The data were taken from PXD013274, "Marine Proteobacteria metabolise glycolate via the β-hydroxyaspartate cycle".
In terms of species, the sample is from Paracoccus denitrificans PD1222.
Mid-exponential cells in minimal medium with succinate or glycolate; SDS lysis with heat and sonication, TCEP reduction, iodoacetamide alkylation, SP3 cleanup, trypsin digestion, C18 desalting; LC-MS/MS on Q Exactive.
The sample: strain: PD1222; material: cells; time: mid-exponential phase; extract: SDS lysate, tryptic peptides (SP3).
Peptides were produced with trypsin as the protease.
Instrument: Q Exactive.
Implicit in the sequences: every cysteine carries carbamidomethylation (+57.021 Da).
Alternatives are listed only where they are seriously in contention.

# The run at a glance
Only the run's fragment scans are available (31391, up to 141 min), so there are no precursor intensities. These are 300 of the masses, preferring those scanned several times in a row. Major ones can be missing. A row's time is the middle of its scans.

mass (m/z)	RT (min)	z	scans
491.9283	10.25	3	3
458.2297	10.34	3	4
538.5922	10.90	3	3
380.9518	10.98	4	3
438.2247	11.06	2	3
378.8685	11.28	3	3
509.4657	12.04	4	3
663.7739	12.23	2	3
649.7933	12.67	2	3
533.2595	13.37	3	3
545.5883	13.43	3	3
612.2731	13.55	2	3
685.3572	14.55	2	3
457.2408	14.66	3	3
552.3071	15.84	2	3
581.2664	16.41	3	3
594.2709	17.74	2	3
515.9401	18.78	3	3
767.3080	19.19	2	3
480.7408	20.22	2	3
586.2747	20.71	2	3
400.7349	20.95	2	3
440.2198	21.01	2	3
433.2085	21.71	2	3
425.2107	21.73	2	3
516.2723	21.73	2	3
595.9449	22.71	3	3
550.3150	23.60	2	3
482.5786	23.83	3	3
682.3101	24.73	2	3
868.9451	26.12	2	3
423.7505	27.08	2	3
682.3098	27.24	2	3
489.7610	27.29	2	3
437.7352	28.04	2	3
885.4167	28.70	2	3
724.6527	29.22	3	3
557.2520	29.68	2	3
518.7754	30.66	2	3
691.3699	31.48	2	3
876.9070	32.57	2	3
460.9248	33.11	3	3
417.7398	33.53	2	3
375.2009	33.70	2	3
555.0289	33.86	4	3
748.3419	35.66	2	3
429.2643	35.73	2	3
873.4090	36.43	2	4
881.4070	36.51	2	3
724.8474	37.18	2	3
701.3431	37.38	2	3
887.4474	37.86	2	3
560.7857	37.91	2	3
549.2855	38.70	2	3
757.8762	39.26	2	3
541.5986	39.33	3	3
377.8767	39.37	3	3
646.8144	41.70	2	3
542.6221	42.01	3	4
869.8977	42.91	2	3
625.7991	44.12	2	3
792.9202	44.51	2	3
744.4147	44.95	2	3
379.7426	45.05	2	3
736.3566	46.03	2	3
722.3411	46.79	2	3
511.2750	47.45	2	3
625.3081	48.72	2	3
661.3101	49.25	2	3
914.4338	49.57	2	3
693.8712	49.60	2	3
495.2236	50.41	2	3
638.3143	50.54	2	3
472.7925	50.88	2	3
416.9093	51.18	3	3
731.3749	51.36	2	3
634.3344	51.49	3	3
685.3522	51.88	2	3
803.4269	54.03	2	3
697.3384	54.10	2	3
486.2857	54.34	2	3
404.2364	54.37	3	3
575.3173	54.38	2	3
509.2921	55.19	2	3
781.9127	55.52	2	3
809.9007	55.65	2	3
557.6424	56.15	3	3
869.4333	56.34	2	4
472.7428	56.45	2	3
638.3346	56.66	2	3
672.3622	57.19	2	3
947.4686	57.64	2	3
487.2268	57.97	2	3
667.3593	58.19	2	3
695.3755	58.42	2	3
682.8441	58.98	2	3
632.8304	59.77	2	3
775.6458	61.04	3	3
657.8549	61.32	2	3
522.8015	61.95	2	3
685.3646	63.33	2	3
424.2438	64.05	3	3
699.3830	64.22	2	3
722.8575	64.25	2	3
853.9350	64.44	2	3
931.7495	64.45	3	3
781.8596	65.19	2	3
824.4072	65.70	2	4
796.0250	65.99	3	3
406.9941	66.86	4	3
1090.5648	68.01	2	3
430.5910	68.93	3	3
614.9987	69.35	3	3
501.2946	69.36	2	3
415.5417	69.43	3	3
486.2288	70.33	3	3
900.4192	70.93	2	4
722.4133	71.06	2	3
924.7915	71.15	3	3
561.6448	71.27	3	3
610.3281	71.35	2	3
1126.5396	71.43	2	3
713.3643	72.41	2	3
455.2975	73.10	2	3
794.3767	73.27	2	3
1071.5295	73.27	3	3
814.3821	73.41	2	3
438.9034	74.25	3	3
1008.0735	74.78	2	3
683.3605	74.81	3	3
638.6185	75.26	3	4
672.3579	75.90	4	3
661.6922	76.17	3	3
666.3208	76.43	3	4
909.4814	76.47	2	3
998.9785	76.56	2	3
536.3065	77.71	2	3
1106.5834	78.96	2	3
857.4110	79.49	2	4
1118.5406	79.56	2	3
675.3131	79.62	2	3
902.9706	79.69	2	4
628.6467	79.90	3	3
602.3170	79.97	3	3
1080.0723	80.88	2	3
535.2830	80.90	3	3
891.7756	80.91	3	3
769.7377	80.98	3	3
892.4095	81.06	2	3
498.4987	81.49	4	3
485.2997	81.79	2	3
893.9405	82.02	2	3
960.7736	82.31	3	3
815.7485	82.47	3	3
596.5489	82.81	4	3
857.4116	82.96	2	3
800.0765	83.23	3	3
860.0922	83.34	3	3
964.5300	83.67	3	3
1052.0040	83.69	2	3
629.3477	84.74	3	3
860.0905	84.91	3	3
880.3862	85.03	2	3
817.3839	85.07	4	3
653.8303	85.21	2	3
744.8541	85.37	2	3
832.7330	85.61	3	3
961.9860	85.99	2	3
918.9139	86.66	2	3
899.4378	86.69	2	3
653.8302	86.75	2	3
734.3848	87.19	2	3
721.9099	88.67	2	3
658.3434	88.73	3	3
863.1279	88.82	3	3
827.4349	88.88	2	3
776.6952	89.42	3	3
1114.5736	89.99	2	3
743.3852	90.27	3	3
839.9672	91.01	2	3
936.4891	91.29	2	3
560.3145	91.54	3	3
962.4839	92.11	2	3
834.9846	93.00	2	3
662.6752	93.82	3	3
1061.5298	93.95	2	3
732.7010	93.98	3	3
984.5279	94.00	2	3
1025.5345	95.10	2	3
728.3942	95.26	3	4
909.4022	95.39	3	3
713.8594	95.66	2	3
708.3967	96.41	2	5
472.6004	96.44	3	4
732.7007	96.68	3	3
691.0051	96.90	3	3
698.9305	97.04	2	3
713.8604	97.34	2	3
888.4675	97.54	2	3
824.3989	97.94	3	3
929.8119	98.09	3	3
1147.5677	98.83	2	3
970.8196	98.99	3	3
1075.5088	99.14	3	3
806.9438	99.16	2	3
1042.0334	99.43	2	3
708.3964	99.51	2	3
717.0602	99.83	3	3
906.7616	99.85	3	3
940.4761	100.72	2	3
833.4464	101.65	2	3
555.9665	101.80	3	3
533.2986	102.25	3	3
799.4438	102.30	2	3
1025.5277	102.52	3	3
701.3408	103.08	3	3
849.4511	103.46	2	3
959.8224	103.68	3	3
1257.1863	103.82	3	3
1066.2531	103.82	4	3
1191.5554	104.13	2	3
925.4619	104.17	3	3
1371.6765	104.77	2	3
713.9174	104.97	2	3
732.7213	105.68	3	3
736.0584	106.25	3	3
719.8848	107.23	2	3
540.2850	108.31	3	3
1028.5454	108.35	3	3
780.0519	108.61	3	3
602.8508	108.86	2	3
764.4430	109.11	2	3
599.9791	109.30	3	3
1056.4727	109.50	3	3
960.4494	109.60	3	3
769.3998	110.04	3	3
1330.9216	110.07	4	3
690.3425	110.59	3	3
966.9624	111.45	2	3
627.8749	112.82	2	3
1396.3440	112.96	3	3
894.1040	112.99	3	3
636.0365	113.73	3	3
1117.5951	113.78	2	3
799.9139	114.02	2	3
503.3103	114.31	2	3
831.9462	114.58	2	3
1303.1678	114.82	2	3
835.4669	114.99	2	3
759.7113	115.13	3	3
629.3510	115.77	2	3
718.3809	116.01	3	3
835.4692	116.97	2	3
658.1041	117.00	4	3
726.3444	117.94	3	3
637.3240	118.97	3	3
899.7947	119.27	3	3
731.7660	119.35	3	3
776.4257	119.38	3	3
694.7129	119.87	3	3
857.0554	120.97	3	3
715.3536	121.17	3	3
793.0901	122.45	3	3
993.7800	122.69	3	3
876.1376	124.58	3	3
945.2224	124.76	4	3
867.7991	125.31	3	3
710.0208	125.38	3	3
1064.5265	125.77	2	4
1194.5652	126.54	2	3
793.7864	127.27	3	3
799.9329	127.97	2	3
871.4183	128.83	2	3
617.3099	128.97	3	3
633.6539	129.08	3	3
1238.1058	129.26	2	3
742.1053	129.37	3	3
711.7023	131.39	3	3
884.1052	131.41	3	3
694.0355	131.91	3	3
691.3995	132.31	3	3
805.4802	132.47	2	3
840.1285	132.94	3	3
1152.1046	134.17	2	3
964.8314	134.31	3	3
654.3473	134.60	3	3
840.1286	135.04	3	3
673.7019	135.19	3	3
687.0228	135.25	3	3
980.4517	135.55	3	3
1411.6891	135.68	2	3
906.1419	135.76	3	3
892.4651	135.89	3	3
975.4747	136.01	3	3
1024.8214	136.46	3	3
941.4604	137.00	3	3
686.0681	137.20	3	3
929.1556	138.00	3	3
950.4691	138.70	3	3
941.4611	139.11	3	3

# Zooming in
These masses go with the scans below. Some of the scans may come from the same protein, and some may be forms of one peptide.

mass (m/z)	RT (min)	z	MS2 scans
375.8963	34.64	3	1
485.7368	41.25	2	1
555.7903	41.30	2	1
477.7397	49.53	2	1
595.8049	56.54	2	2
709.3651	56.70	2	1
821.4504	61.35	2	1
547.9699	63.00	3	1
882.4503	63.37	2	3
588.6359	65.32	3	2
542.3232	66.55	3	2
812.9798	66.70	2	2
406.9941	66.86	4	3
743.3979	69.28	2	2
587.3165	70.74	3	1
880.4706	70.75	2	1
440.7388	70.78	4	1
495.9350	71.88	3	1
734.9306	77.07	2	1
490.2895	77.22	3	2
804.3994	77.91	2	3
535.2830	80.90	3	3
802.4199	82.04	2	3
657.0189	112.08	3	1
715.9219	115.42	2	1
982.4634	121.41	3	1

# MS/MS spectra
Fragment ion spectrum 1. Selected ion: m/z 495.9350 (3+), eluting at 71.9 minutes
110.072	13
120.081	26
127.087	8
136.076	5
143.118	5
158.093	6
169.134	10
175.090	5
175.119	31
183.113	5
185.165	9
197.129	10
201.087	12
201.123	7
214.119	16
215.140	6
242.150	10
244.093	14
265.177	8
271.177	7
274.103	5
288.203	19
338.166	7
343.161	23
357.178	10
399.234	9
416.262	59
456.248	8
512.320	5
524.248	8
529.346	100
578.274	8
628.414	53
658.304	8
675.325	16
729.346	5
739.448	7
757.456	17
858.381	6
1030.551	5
Possible identities: {"VNELSDAEVLQIR": "high"}
Source protein: Small ribosomal subunit protein uS13 (rpsM, A1B050)
Peak assignments: 158.093: y1-NH3, 175.119: y1, 183.113: int. LS-H2O, 201.087: int. AE, 201.123: int. LS, 214.119: b2, 242.150: int. LQ, 244.093: int. NE, 265.177: y4^2+, 271.177: y2-NH3, 274.103: int. SDA, 288.203: y2, 343.161: b3, 357.178: int. NEL, 399.234: y3-NH3, 416.262: y3, 456.248: b4, 512.320: y4-NH3, 529.346: y4, 628.414: y5, 658.304: b6, 729.346: b7, 739.448: y6-H2O, 757.456: y6, 858.381: b8, 1030.551: y9

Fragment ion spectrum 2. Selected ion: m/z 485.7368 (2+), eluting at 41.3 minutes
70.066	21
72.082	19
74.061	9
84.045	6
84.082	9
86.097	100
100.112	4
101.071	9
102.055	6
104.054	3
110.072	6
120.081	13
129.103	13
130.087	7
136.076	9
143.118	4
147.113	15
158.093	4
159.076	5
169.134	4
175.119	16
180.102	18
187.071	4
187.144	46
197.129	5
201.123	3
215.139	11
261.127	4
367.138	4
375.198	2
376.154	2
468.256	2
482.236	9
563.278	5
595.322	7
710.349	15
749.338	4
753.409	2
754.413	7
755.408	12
Possible identities: {"LM[+15.9949]DLGSYR": "high"}
Source protein: Small ribosomal subunit protein uS13 (rpsM, A1B050)
Peak assignments: 86.097: imm L/I, 104.054: imm M, 136.076: imm Y, 158.093: y1-NH3, 175.119: y1, 197.129: b2-CH4SO, 261.127: b2, 376.154: b3, 482.236: y4, 595.322: y5, 710.349: y6

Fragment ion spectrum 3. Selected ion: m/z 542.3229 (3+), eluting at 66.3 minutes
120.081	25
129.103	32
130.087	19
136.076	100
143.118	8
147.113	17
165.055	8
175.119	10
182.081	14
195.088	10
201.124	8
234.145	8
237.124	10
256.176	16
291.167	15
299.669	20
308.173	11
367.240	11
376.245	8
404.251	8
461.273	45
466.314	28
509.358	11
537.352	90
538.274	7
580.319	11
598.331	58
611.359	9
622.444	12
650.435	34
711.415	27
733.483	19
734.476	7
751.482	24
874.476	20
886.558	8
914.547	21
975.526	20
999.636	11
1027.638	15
Possible identities: {"RVPIALTYIHGIGSK": "high"}
Source protein: Small ribosomal subunit protein uS13 (rpsM, A1B050)
Peak assignments: 120.081: b2-NH3^2+, 129.103: y1-H2O, 130.087: y1-NH3, 136.076: imm Y, 147.113: y1, 195.088: int. HG, 234.145: y2, 256.176: b2, 291.167: y3, 299.669: y6^2+, 308.173: int. IHG, 367.240: b7-H2O^2+, 376.245: b7^2+, 404.251: y4, 461.273: y5, 466.314: b4, 509.358: a5, 537.352: b5, 598.331: y6, 611.359: b11^2+, 622.444: a6, 650.435: b6, 711.415: y7, 751.482: b7, 874.476: y8, 914.547: b8, 975.526: y9, 999.636: a9, 1027.638: b9

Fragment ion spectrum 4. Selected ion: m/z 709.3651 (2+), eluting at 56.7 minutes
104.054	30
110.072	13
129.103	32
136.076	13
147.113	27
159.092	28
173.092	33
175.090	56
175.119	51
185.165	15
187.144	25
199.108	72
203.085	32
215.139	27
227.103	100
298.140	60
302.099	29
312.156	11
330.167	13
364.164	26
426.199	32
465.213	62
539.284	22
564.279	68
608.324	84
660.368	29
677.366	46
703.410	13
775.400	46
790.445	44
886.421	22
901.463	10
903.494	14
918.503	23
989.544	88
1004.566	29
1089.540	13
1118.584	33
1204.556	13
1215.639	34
Possible identities: {"MAPEAQLIVTGCK": "high"}
Source protein: pyridoxal kinase (Pden_4457, A1BAH7)
Peak assignments: 104.054: imm M, 129.103: y1-H2O, 147.113: y1, 175.090: a2, 199.108: int. PE-CO, 203.085: b2, 227.103: int. PE, 298.140: int. APE, 364.164: y3, 426.199: int. PEAQ, 465.213: y4, 539.284: int. PEAQL, 564.279: y5, 608.324: y11^2+, 677.366: y6, 790.445: y7, 918.503: y8, 989.544: y9, 1118.584: y10, 1215.639: y11

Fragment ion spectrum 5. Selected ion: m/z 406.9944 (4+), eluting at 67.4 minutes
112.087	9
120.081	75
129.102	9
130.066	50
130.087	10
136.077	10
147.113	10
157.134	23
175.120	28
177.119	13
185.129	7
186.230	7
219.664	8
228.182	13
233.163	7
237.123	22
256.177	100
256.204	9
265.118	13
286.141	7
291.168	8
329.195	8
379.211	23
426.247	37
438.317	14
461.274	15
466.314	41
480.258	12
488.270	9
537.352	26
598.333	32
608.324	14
Same neutral mass as scan 3, in a different charge state. Recurring here: that scan's b2, b4, b5, y1, y3, y5 and y6.
Possible identities: {"RVPIALTYIHGIGSK": "high"}
Source protein: Small ribosomal subunit protein uS13 (rpsM, A1B050)
Peak assignments: 112.087: imm R-NH3, 129.102: y1-H2O, 130.087: y1-NH3, 136.077: imm Y, 147.113: y1, 157.134: int. IA-CO, 177.119: b3^2+, 185.129: int. IA, 228.182: a2, 237.123: int. TY-CO, 256.177: b2, 265.118: int. TY, 291.168: y3, 438.317: a4, 461.274: y5, 466.314: b4, 488.270: y9^2+, 537.352: b5, 598.333: y6

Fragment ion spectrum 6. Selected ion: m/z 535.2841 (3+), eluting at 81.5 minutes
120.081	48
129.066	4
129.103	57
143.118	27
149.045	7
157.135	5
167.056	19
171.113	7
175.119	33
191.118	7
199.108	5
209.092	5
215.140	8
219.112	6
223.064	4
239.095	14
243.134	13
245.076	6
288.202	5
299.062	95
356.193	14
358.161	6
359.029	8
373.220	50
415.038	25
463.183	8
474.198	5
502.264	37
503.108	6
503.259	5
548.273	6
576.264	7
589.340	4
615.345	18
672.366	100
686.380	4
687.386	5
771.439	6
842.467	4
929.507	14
Possible identities: {"FADEIVSAVGIEPTR": "high"}
Source protein: Small ribosomal subunit protein uS13 (rpsM, A1B050)
Peak assignments: 120.081: imm F, 143.118: int. AV-CO, 171.113: int. AV, 175.119: y1, 191.118: a2, 199.108: int. PT, 215.140: int. EI-CO, 219.112: b2, 243.134: int. EI, 245.076: int. DE, 356.193: y3-NH3, 358.161: int. DEI, 373.220: y3, 463.183: b4, 502.264: y4, 548.273: a5, 576.264: b5, 615.345: y5, 672.366: y6, 771.439: y7, 842.467: y8, 929.507: y9

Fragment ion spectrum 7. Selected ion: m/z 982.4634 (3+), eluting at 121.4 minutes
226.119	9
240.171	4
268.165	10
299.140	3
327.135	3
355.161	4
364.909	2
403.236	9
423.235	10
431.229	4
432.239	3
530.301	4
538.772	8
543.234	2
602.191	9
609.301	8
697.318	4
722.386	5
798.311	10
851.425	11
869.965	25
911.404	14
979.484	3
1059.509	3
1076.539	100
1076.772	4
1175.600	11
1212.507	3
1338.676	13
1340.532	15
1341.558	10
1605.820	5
Possible identities: {"YYCDPVLGDEQPGLYVPQEIADTFR": "high"}
Source protein: pyridoxal kinase (Pden_4457, A1BAH7)
Peak assignments: 226.119: int. QP, 268.165: int. PGL, 299.140: a2, 327.135: b2, 355.161: int. EQP, 423.235: y3, 431.229: int. PGLY, 530.301: int. PGLYV, 538.772: y9^2+, 602.191: b4, 609.301: y5, 722.386: y6, 798.311: b6, 851.425: y7, 911.404: b7, 979.484: y8, 1059.509: y9-NH3, 1076.539: y9, 1175.600: y10, 1212.507: b10, 1338.676: y11, 1340.532: b11, 1605.820: y14

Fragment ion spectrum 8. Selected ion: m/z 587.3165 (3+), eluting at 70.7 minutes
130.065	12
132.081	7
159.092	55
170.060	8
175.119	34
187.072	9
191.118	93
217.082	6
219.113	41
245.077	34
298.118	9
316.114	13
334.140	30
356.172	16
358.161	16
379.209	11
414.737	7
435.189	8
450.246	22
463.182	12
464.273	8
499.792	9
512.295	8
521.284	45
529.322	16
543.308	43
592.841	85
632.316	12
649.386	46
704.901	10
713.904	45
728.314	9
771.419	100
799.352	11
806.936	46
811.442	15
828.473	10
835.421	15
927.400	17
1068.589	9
Compared with scan 6, the neutral mass is about 156.10 Da heavier. Recurring here: scan 6's b2, b4 and y1. Moved by the same mass: that scan's y3 to 529.322 (y4 here), y6 to 828.473 (y7 here).
Possible identities: {"FADEIVSAVGIEPTRR": "high"}
Source protein: Small ribosomal subunit protein uS13 (rpsM, A1B050)
Peak assignments: 175.119: y1, 187.072: int. AD, 191.118: a2, 217.082: int. DE-CO, 219.113: b2, 245.077: int. DE, 316.114: int. ADE, 334.140: b3, 358.161: int. DEI, 414.737: y7^2+, 435.189: a4, 463.182: b4, 464.273: y8^2+, 499.792: y9^2+, 512.295: y4-NH3, 529.322: y4, 543.308: y10^2+, 592.841: y11^2+, 649.386: y12^2+, 704.901: y13-H2O^2+, 713.904: y13^2+, 771.419: y14^2+, 806.936: y15^2+, 811.442: y7-NH3, 828.473: y7, 1068.589: y10-NH3
Likely interfering peptide: FAHWGEAQWQAAGFR, charge 3, m/z 587.95; its peaks: 356.172: b3, 379.209: y3, 450.246: y4, 521.284: y5, 728.314: b6, 799.352: b7, 835.421: y7

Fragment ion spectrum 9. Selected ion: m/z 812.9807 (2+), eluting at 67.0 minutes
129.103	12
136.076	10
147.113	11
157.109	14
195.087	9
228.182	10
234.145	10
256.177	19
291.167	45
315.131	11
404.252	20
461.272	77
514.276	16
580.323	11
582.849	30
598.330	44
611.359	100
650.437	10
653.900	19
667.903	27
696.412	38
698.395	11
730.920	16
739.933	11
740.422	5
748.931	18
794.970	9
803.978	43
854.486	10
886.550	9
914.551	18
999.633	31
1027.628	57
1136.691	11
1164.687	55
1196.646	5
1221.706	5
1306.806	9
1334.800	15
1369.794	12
The same neutral mass as scan 3, in a different charge state. Recurring here: that scan's b9, b11^2+, y1, y2, y3, y4, y5 and y6.
Possible identities: {"RVPIALTYIHGIGSK": "high"}
Source protein: Small ribosomal subunit protein uS13 (rpsM, A1B050)
Peak assignments: 129.103: y1-H2O, 136.076: imm Y, 147.113: y1, 195.087: int. HG, 228.182: a2, 234.145: y2, 256.177: b2, 291.167: y3, 404.252: y4, 461.272: y5, 580.323: y11^2+, 582.849: b10^2+, 598.330: y6, 611.359: b11^2+, 650.437: b6, 667.903: b12^2+, 696.412: b13^2+, 730.920: b14-H2O^2+, 739.933: b14^2+, 803.978: parent-H2O^2+, 886.550: a8, 914.551: b8, 999.633: a9, 1027.628: b9, 1136.691: a10, 1164.687: b10, 1221.706: b11, 1306.806: a12, 1334.800: b12, 1369.794: y13
Likely interfering peptide: AGDAIAEAAGVALPGQGR, charge 2, m/z 812.43; its peaks: 315.131: b4, 514.276: y5, 698.395: y7, 854.486: y9, 1196.646: y13

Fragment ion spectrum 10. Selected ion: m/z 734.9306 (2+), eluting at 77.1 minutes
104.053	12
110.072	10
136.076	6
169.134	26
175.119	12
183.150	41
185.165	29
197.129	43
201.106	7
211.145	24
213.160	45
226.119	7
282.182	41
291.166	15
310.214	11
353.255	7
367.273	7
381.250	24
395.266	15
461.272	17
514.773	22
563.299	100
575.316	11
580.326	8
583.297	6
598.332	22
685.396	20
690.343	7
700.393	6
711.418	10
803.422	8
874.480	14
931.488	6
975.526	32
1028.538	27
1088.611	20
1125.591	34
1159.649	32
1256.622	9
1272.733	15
Compared with scan 9, the neutral mass is about 156.10 Da lighter. Shared peaks include scan 9's y3, y5, y6 and y11^2+.
Possible identities: {"VPIALTYIHGIGSK": "high"}
Source protein: Small ribosomal subunit protein uS13 (rpsM, A1B050)
Peak assignments: 110.072: imm H, 136.076: imm Y, 169.134: a2, 183.150: int. PI-CO, 197.129: b2, 211.145: int. PI, 282.182: int. PIA, 291.166: y3, 310.214: b3, 353.255: a4, 381.250: b4, 395.266: int. PIAL, 461.272: y5, 580.326: y11^2+, 598.332: y6, 685.396: y13^2+, 711.418: y7, 874.480: y8, 975.526: y9, 1088.611: y10, 1159.649: y11, 1272.733: y12
Likely interfering peptide: IVMPPQIDSELAR, charge 2, m/z 734.90; its peaks: 175.119: y1, 213.160: b2, 575.316: y5, 690.343: y6, 803.422: y7, 931.488: y8, 1028.538: y9, 1125.591: y10

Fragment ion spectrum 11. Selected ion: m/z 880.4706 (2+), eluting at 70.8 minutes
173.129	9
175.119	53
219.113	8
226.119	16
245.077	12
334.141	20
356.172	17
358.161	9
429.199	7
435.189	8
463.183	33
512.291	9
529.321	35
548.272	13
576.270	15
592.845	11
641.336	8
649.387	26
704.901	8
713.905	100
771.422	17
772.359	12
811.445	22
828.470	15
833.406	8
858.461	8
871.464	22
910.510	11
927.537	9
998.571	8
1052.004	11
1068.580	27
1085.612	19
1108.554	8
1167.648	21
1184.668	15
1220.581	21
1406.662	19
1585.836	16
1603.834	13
The same neutral mass as scan 8, in a different charge state and at about the same time. Recurring here: scan 8's b4, y1, y4, y7, y11^2+, y12^2+, y13^2+ and y14^2+.
Possible identities: {"FADEIVSAVGIEPTRR": "high"}
Source protein: Small ribosomal subunit protein uS13 (rpsM, A1B050)
Peak assignments: 175.119: y1, 219.113: b2, 245.077: int. DE, 334.141: b3, 358.161: int. DEI, 429.199: int. ADEI, 435.189: a4, 463.183: b4, 512.291: y4-NH3, 529.321: y4, 548.272: a5, 576.270: b5, 592.845: y11^2+, 641.336: y5-NH3, 649.387: y12^2+, 704.901: y13-H2O^2+, 713.905: y13^2+, 771.422: y14^2+, 811.445: y7-NH3, 828.470: y7, 833.406: b8, 871.464: parent-H2O^2+, 910.510: y8-NH3, 927.537: y8, 998.571: y9, 1068.580: y10-NH3, 1085.612: y10, 1167.648: y11-NH3, 1184.668: y11, 1585.836: b15

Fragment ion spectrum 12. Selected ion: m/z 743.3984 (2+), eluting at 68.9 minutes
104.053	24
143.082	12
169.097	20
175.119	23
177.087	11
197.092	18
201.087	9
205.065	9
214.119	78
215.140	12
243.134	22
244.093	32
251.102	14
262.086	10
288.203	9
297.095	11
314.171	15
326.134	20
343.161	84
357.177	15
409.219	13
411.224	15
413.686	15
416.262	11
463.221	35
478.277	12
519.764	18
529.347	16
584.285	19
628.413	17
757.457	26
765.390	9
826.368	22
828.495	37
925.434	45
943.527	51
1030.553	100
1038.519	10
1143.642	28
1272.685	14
Same neutral mass as scan 1, at another charge, but 3 min earlier. The peaks in common include that scan's b3, y1, y2, y3, y4, y5, y6 and y9.
Possible identities: {"VNELSDAEVLQIR": "high"}
Source protein: Small ribosomal subunit protein uS13 (rpsM, A1B050)
Peak assignments: 175.119: y1, 197.092: b2-NH3, 201.087: int. AE, 214.119: b2, 215.140: int. EL-CO, 243.134: int. EL, 244.093: int. NE, 288.203: y2, 326.134: b3-NH3, 343.161: b3, 357.177: int. NEL, 416.262: y3, 529.347: y4, 628.413: y5, 757.457: y6, 828.495: y7, 943.527: y8, 1030.553: y9, 1143.642: y10, 1272.685: y11

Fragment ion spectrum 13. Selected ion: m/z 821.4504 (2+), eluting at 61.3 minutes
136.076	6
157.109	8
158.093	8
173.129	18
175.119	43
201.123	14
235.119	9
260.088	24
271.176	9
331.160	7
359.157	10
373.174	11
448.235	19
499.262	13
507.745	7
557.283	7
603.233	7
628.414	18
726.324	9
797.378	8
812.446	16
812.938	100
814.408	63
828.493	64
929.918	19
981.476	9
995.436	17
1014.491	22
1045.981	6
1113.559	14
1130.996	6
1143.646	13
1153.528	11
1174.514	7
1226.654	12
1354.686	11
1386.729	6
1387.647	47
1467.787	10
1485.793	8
Against scan 1, this peptide measures about 156.10 Da heavier. Shared peaks include that scan's y1 and y5. Moved by the same mass: scan 1's b3 to 499.262 (b4 here), b6 to 814.408 (b7 here), b8 to 1014.491 (b9 here).
Possible identities: {"RVNELSDAEVLQIR": "high"}
Source protein: Small ribosomal subunit protein uS13 (rpsM, A1B050)
Peak assignments: 157.109: y1-H2O, 158.093: y1-NH3, 175.119: y1, 271.176: y2-NH3, 499.262: b4, 507.745: b9^2+, 557.283: b10^2+, 628.414: y5, 797.378: b7-NH3, 812.446: parent-H2O^2+, 812.938: parent-NH3^2+, 814.408: b7, 828.493: y7, 1014.491: b9, 1113.559: b10, 1143.646: y10, 1226.654: b11, 1354.686: b12, 1386.729: y12, 1467.787: b13, 1485.793: y13
Likely interfering peptide: ISGDVMGNYHPHGDAAIYDAMAR, charge 3, m/z 821.04; its peaks: 201.123: b2, 373.174: b4, 448.235: y4, 726.324: y6, 1153.528: y11, 1387.647: y13

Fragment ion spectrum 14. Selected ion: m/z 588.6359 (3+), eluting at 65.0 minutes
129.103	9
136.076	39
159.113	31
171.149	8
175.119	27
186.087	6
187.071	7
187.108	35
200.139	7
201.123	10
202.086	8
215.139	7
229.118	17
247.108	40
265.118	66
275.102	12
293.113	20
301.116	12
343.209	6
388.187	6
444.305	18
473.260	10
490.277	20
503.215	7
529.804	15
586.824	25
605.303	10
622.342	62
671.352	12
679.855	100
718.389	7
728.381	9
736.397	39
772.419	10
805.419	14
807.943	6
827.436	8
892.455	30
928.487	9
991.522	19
Possible identities: {"EYIDANLTVEGDLRR": "high"}
Source protein: Small ribosomal subunit protein uS13 (rpsM, A1B050)
Peak assignments: 136.076: imm Y, 175.119: y1, 186.087: int. AN, 187.071: int. DA, 201.123: int. TV, 215.139: int. LT, 229.118: int. ID, 265.118: a2, 275.102: b2-H2O, 293.113: b2, 301.116: int. DAN, 388.187: b3-H2O, 444.305: y3, 473.260: y8^2+, 503.215: b4-H2O, 529.804: y9^2+, 586.824: y10^2+, 622.342: y11^2+, 679.855: y12^2+, 736.397: y13^2+, 827.436: y7-NH3, 928.487: y8-NH3

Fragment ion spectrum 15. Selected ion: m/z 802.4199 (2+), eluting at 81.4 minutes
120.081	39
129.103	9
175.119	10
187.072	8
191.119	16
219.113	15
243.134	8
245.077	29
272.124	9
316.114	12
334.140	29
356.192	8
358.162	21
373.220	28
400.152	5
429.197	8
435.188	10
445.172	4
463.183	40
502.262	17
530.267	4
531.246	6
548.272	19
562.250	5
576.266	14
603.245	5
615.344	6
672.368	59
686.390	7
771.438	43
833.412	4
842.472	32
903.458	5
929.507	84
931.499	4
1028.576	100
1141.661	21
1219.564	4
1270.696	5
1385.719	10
The same neutral mass as scan 6, at another charge and at about the same time. Shared peaks include scan 6's y1, y3, y4, y5, y6, y7, y8 and y9.
Possible identities: {"FADEIVSAVGIEPTR": "high"}
Source protein: Small ribosomal subunit protein uS13 (rpsM, A1B050)
Peak assignments: 120.081: imm F, 175.119: y1, 187.072: int. AD, 191.119: a2, 219.113: b2, 243.134: int. EI, 245.077: int. DE, 316.114: int. ADE, 334.140: b3, 356.192: y3-NH3, 358.162: int. DEI, 373.220: y3, 429.197: int. ADEI, 435.188: a4, 445.172: b4-H2O, 463.183: b4, 502.262: y4, 548.272: a5, 576.266: b5, 615.344: y5, 672.368: y6, 771.438: y7, 833.412: b8, 842.472: y8, 929.507: y9, 1028.576: y10, 1141.661: y11, 1270.696: y12, 1385.719: y13

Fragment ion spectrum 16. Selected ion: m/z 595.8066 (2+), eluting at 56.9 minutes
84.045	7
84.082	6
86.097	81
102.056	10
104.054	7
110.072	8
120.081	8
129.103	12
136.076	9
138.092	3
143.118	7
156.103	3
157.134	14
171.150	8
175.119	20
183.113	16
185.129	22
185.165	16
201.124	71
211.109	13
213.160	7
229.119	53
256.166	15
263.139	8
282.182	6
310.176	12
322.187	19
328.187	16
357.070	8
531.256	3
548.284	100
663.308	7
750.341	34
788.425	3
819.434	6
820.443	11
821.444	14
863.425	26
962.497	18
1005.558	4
Possible identities: {"EVVLSDPEFR": "high"}
Source protein: pyridoxal kinase (Pden_4457, A1BAH7)
Peak assignments: 84.045: imm E-H2O, 86.097: imm L/I, 102.056: a1, 120.081: imm F, 175.119: y1, 185.165: int. VL-CO, 201.124: a2, 211.109: b2-H2O, 213.160: int. VL, 229.119: b2, 310.176: b3-H2O, 322.187: y2, 328.187: b3, 531.256: y4-NH3, 548.284: y4, 663.308: y5, 750.341: y6, 863.425: y7, 962.497: y8

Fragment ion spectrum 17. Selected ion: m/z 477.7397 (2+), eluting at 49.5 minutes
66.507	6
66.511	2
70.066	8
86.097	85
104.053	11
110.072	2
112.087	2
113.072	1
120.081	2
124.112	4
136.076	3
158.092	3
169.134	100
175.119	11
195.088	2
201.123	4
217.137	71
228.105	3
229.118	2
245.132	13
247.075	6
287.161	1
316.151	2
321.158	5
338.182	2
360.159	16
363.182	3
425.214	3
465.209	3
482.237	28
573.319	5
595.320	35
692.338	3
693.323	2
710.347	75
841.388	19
Against scan 2, the neutral mass is about 15.99 Da lighter. Recurring here: scan 2's y1, y4, y5 and y6. Shifted by that mass: scan 2's b2 to 245.132, b3 to 360.159.
Possible identities: {"LMDLGSYR": "high"}
Source protein: Small ribosomal subunit protein uS13 (rpsM, A1B050)
Peak assignments: 86.097: imm L/I, 104.053: imm M, 112.087: imm R-NH3, 136.076: imm Y, 158.092: y1-NH3, 175.119: y1, 201.123: int. DL-CO, 217.137: a2, 229.118: int. DL, 245.132: b2, 247.075: int. MD, 321.158: y2-NH3, 338.182: y2, 360.159: b3, 425.214: y3, 465.209: y4-NH3, 482.237: y4, 595.320: y5, 692.338: y6-H2O, 693.323: y6-NH3, 710.347: y6, 841.388: y7

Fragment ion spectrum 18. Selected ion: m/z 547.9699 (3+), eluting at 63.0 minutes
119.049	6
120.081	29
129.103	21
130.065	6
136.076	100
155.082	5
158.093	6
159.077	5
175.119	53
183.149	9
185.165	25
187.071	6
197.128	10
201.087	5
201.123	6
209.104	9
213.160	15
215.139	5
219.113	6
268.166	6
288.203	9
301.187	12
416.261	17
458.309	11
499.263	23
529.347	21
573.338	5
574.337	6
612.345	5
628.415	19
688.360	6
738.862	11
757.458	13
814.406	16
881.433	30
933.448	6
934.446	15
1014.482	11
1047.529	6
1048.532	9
Same neutral mass as scan 13, at another charge, but 2 min later. The peaks in common include scan 13's b4, b7, b9, y1 and y5.
Possible identities: {"RVNELSDAEVLQIR": "high"}
Source protein: Small ribosomal subunit protein uS13 (rpsM, A1B050)
Peak assignments: 158.093: y1-NH3, 175.119: y1, 288.203: y2, 416.261: y3, 499.263: b4, 529.347: y4, 612.345: b5, 628.415: y5, 757.458: y6, 814.406: b7, 1014.482: b9

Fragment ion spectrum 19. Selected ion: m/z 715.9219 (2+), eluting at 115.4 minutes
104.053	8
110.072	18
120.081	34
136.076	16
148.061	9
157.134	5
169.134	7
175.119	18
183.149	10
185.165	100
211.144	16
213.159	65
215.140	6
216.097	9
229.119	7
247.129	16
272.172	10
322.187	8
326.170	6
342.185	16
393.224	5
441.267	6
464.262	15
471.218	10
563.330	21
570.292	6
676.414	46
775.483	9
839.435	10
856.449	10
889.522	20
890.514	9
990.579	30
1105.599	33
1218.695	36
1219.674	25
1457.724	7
Possible identities: {"LVLDTNVIVAAFR": "high"}
Source protein: PIN domain-containing protein (Pden_0103, A1AY76)
Peak assignments: 120.081: imm F, 175.119: y1, 185.165: a2, 213.159: b2, 216.097: int. TN, 229.119: int. LD, 322.187: y2, 393.224: y3, 441.267: b4, 464.262: y4, 563.330: y5, 676.414: y6, 775.483: y7, 889.522: y8, 990.579: y9, 1105.599: y10, 1218.695: y11

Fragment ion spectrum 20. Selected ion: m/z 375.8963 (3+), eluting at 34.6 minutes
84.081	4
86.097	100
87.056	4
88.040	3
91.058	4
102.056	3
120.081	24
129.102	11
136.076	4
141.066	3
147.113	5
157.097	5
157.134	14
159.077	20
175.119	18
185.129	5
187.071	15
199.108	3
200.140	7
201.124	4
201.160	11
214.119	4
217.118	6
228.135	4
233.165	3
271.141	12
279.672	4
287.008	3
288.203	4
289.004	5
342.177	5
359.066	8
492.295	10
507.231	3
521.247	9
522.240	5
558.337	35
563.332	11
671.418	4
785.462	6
Possible identities: {"IAGVNIPTGKR": "high"}
Source protein: Small ribosomal subunit protein uS13 (rpsM, A1B050)
Peak assignments: 84.081: imm K-NH3, 86.097: imm L/I, 87.056: imm N, 129.102: int. GV-CO, 141.066: int. TG-H2O, 157.097: int. GV, 157.134: a2, 159.077: int. TG, 175.119: y1, 185.129: b2, 199.108: int. PT, 200.140: int. NI-CO, 214.119: int. VN, 228.135: int. NI, 271.141: int. GVN, 279.672: y5^2+, 342.177: int. AGVN, 558.337: y5, 671.418: y6, 785.462: y7

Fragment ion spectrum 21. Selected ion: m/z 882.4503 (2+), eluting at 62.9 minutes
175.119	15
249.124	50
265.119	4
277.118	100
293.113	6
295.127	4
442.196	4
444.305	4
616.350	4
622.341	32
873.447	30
Same neutral mass as scan 14, at another charge, but 2 min earlier. Shared peaks include that scan's b2, y1, y3 and y11^2+.
Possible identities: {"EYIDANLTVEGDLRR": "fairly high"}
Source protein: Small ribosomal subunit protein uS13 (rpsM, A1B050)
Peak assignments: 175.119: y1, 265.119: a2, 293.113: b2, 444.305: y3, 616.350: y5, 622.341: y11^2+, 873.447: parent-H2O^2+

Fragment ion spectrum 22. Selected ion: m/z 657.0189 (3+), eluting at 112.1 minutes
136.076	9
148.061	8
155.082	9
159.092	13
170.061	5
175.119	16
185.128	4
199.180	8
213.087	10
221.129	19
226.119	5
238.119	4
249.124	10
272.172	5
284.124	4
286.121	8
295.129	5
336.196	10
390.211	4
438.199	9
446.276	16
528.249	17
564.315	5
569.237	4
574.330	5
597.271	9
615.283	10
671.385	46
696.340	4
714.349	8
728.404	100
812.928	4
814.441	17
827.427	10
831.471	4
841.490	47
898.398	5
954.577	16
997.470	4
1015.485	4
Possible identities: {"ETAPGMLESVILGPQGLTR": "fairly high"}
Source protein: pyridoxal kinase (Pden_4457, A1BAH7)
Peak assignments: 155.082: int. PG, 175.119: y1, 213.087: b2-H2O, 226.119: int. PQ, 284.124: b3-H2O, 286.121: int. PGM, 336.196: y6^2+, 438.199: b5-H2O, 446.276: y4, 528.249: int. PGMLE, 569.237: b6-H2O, 574.330: y5, 615.283: int. PGMLES, 671.385: y6, 728.404: y7, 841.490: y8, 898.398: b9-H2O, 954.577: y9, 997.470: b10-H2O, 1015.485: b10

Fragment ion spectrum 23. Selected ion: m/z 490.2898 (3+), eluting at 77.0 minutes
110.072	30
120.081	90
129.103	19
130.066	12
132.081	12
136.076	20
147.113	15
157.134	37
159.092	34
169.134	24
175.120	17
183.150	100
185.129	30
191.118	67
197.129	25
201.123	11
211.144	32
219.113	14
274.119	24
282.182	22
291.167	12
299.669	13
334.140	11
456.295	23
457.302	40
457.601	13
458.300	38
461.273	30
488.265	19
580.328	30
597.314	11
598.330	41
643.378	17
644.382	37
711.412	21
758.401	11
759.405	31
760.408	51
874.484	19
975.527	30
Same neutral mass as scan 10, at another charge and at about the same time. The peaks in common include that scan's b2, y3, y5, y6, y7, y8, y9 and y11^2+.
Possible identities: {"VPIALTYIHGIGSK": "high"}
Source protein: Small ribosomal subunit protein uS13 (rpsM, A1B050)
Peak assignments: 110.072: imm H, 129.103: y1-H2O, 136.076: imm Y, 147.113: y1, 169.134: a2, 197.129: b2, 282.182: int. PIA, 291.167: y3, 299.669: y6^2+, 461.273: y5, 488.265: y9^2+, 580.328: y11^2+, 598.330: y6, 711.412: y7, 874.484: y8, 975.527: y9

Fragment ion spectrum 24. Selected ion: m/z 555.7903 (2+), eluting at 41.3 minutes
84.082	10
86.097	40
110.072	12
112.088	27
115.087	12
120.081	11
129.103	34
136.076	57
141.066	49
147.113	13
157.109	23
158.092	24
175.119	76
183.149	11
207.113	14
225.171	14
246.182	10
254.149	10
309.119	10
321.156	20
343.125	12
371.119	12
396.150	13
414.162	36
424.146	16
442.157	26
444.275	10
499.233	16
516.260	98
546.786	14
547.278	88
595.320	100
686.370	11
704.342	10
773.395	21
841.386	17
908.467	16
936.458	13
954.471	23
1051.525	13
Relative to scan 17, this peptide measures about 156.10 Da heavier. The peaks in common include that scan's y1, y5 and y7. Shifted by that mass: scan 17's b3 to 516.260 (b4 here).
Possible identities: {"RLMDLGSYR": "high"}
Source protein: Small ribosomal subunit protein uS13 (rpsM, A1B050)
Peak assignments: 86.097: imm L/I, 112.088: imm R-NH3, 136.076: imm Y, 157.109: y1-H2O, 158.092: y1-NH3, 175.119: y1, 321.156: y2-NH3, 499.233: b4-NH3, 516.260: b4, 546.786: parent-H2O^2+, 547.278: parent-NH3^2+, 595.320: y5, 686.370: b6, 773.395: b7, 841.386: y7, 908.467: a8, 936.458: b8, 954.471: y8

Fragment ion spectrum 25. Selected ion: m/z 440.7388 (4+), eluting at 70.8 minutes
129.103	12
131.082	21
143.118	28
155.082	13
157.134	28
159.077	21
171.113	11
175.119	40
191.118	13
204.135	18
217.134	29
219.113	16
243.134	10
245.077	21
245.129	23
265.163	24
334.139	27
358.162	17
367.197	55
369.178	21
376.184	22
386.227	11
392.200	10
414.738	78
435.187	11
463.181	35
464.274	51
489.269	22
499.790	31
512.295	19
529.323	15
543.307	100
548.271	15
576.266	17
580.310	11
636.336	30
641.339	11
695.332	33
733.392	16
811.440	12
The same neutral mass as scan 11, at another charge and at about the same time. Shared peaks include scan 11's b2, b3, b4, b5, y1 and y4.
Possible identities: {"FADEIVSAVGIEPTRR": "high"}
Source protein: Small ribosomal subunit protein uS13 (rpsM, A1B050)
Peak assignments: 131.082: int. SA-CO, 143.118: int. AV-CO, 159.077: int. SA, 171.113: int. AV, 175.119: y1, 191.118: a2, 219.113: b2, 243.134: int. EI, 245.077: int. DE, 265.163: y4^2+, 334.139: b3, 358.162: int. DEI, 386.227: y6^2+, 414.738: y7^2+, 435.187: a4, 463.181: b4, 464.274: y8^2+, 499.790: y9^2+, 512.295: y4-NH3, 529.323: y4, 543.307: y10^2+, 548.271: a5, 576.266: b5, 641.339: y5-NH3, 811.440: y7-NH3

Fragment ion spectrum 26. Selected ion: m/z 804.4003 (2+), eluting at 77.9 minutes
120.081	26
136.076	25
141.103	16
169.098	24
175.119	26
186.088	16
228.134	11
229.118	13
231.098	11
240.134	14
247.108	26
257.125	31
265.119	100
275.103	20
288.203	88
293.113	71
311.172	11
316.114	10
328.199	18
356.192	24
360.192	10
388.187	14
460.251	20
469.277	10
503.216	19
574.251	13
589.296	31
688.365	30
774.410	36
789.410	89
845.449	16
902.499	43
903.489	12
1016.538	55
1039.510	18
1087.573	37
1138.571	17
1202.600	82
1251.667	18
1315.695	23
Compared with scan 14, the neutral mass is about 156.10 Da lighter. Shared peaks include scan 14's b2 and y1. Shifted by that mass: that scan's y3 to 288.203 (y2 here).
Possible identities: {"EYIDANLTVEGDLR": "high"}
Source protein: Small ribosomal subunit protein uS13 (rpsM, A1B050)
Peak assignments: 136.076: imm Y, 175.119: y1, 186.088: int. AN, 228.134: int. NL, 229.118: int. ID, 265.119: a2, 275.103: b2-H2O, 288.203: y2, 293.113: b2, 388.187: b3-H2O, 460.251: y4, 503.216: b4-H2O, 574.251: b5-H2O, 589.296: y5, 688.365: y6, 789.410: y7, 902.499: y8, 1016.538: y9, 1087.573: y10, 1202.600: y11, 1315.695: y12

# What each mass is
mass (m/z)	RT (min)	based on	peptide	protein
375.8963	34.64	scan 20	IAGVNIPTGKR	rpsM
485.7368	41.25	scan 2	LM[+15.9949]DLGSYR	rpsM
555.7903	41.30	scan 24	RLMDLGSYR	rpsM
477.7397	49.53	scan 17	LMDLGSYR	rpsM
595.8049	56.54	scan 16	EVVLSDPEFR	pyridoxal kinase (A1BAH7)
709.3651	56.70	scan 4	MAPEAQLIVTGCK	pyridoxal kinase (A1BAH7)
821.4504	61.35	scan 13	RVNELSDAEVLQIR	rpsM
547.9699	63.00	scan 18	RVNELSDAEVLQIR	rpsM
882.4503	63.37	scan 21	EYIDANLTVEGDLRR	rpsM
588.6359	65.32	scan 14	EYIDANLTVEGDLRR	rpsM
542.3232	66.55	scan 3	RVPIALTYIHGIGSK	rpsM
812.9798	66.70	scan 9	RVPIALTYIHGIGSK	rpsM
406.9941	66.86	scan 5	RVPIALTYIHGIGSK	rpsM
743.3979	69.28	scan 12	VNELSDAEVLQIR	rpsM
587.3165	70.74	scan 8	FADEIVSAVGIEPTRR	rpsM
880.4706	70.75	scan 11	FADEIVSAVGIEPTRR	rpsM
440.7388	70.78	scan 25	FADEIVSAVGIEPTRR	rpsM
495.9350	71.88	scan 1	VNELSDAEVLQIR	rpsM
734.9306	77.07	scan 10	VPIALTYIHGIGSK	rpsM
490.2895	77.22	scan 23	VPIALTYIHGIGSK	rpsM
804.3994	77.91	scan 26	EYIDANLTVEGDLR	rpsM
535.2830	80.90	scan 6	FADEIVSAVGIEPTR	rpsM
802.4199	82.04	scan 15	FADEIVSAVGIEPTR	rpsM
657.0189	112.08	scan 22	ETAPGMLESVILGPQGLTR	pyridoxal kinase (A1BAH7)
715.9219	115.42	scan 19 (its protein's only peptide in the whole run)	LVLDTNVIVAAFR	PIN domain-containing protein (A1AY76) (rests on one peptide)
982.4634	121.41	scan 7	YYCDPVLGDEQPGLYVPQEIADTFR	pyridoxal kinase (A1BAH7)

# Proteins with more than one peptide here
- Scans 1, 2, 3, 5, 6, 8, 9, 10, 11, 12, 13, 14, 15, 17, 18, 20, 21, 23, 24, 25 and 26: 11 peptides of Small ribosomal subunit protein uS13 (rpsM, A1B050). These scans cover residues 4-72 and 80-88 of its 122 residues.
- Scans 4, 7, 16 and 22: 4 peptides of pyridoxal kinase (Pden_4457, A1BAH7). These scans cover residues 110-134, 174-186, 189-207 and 263-272 of its 278 residues.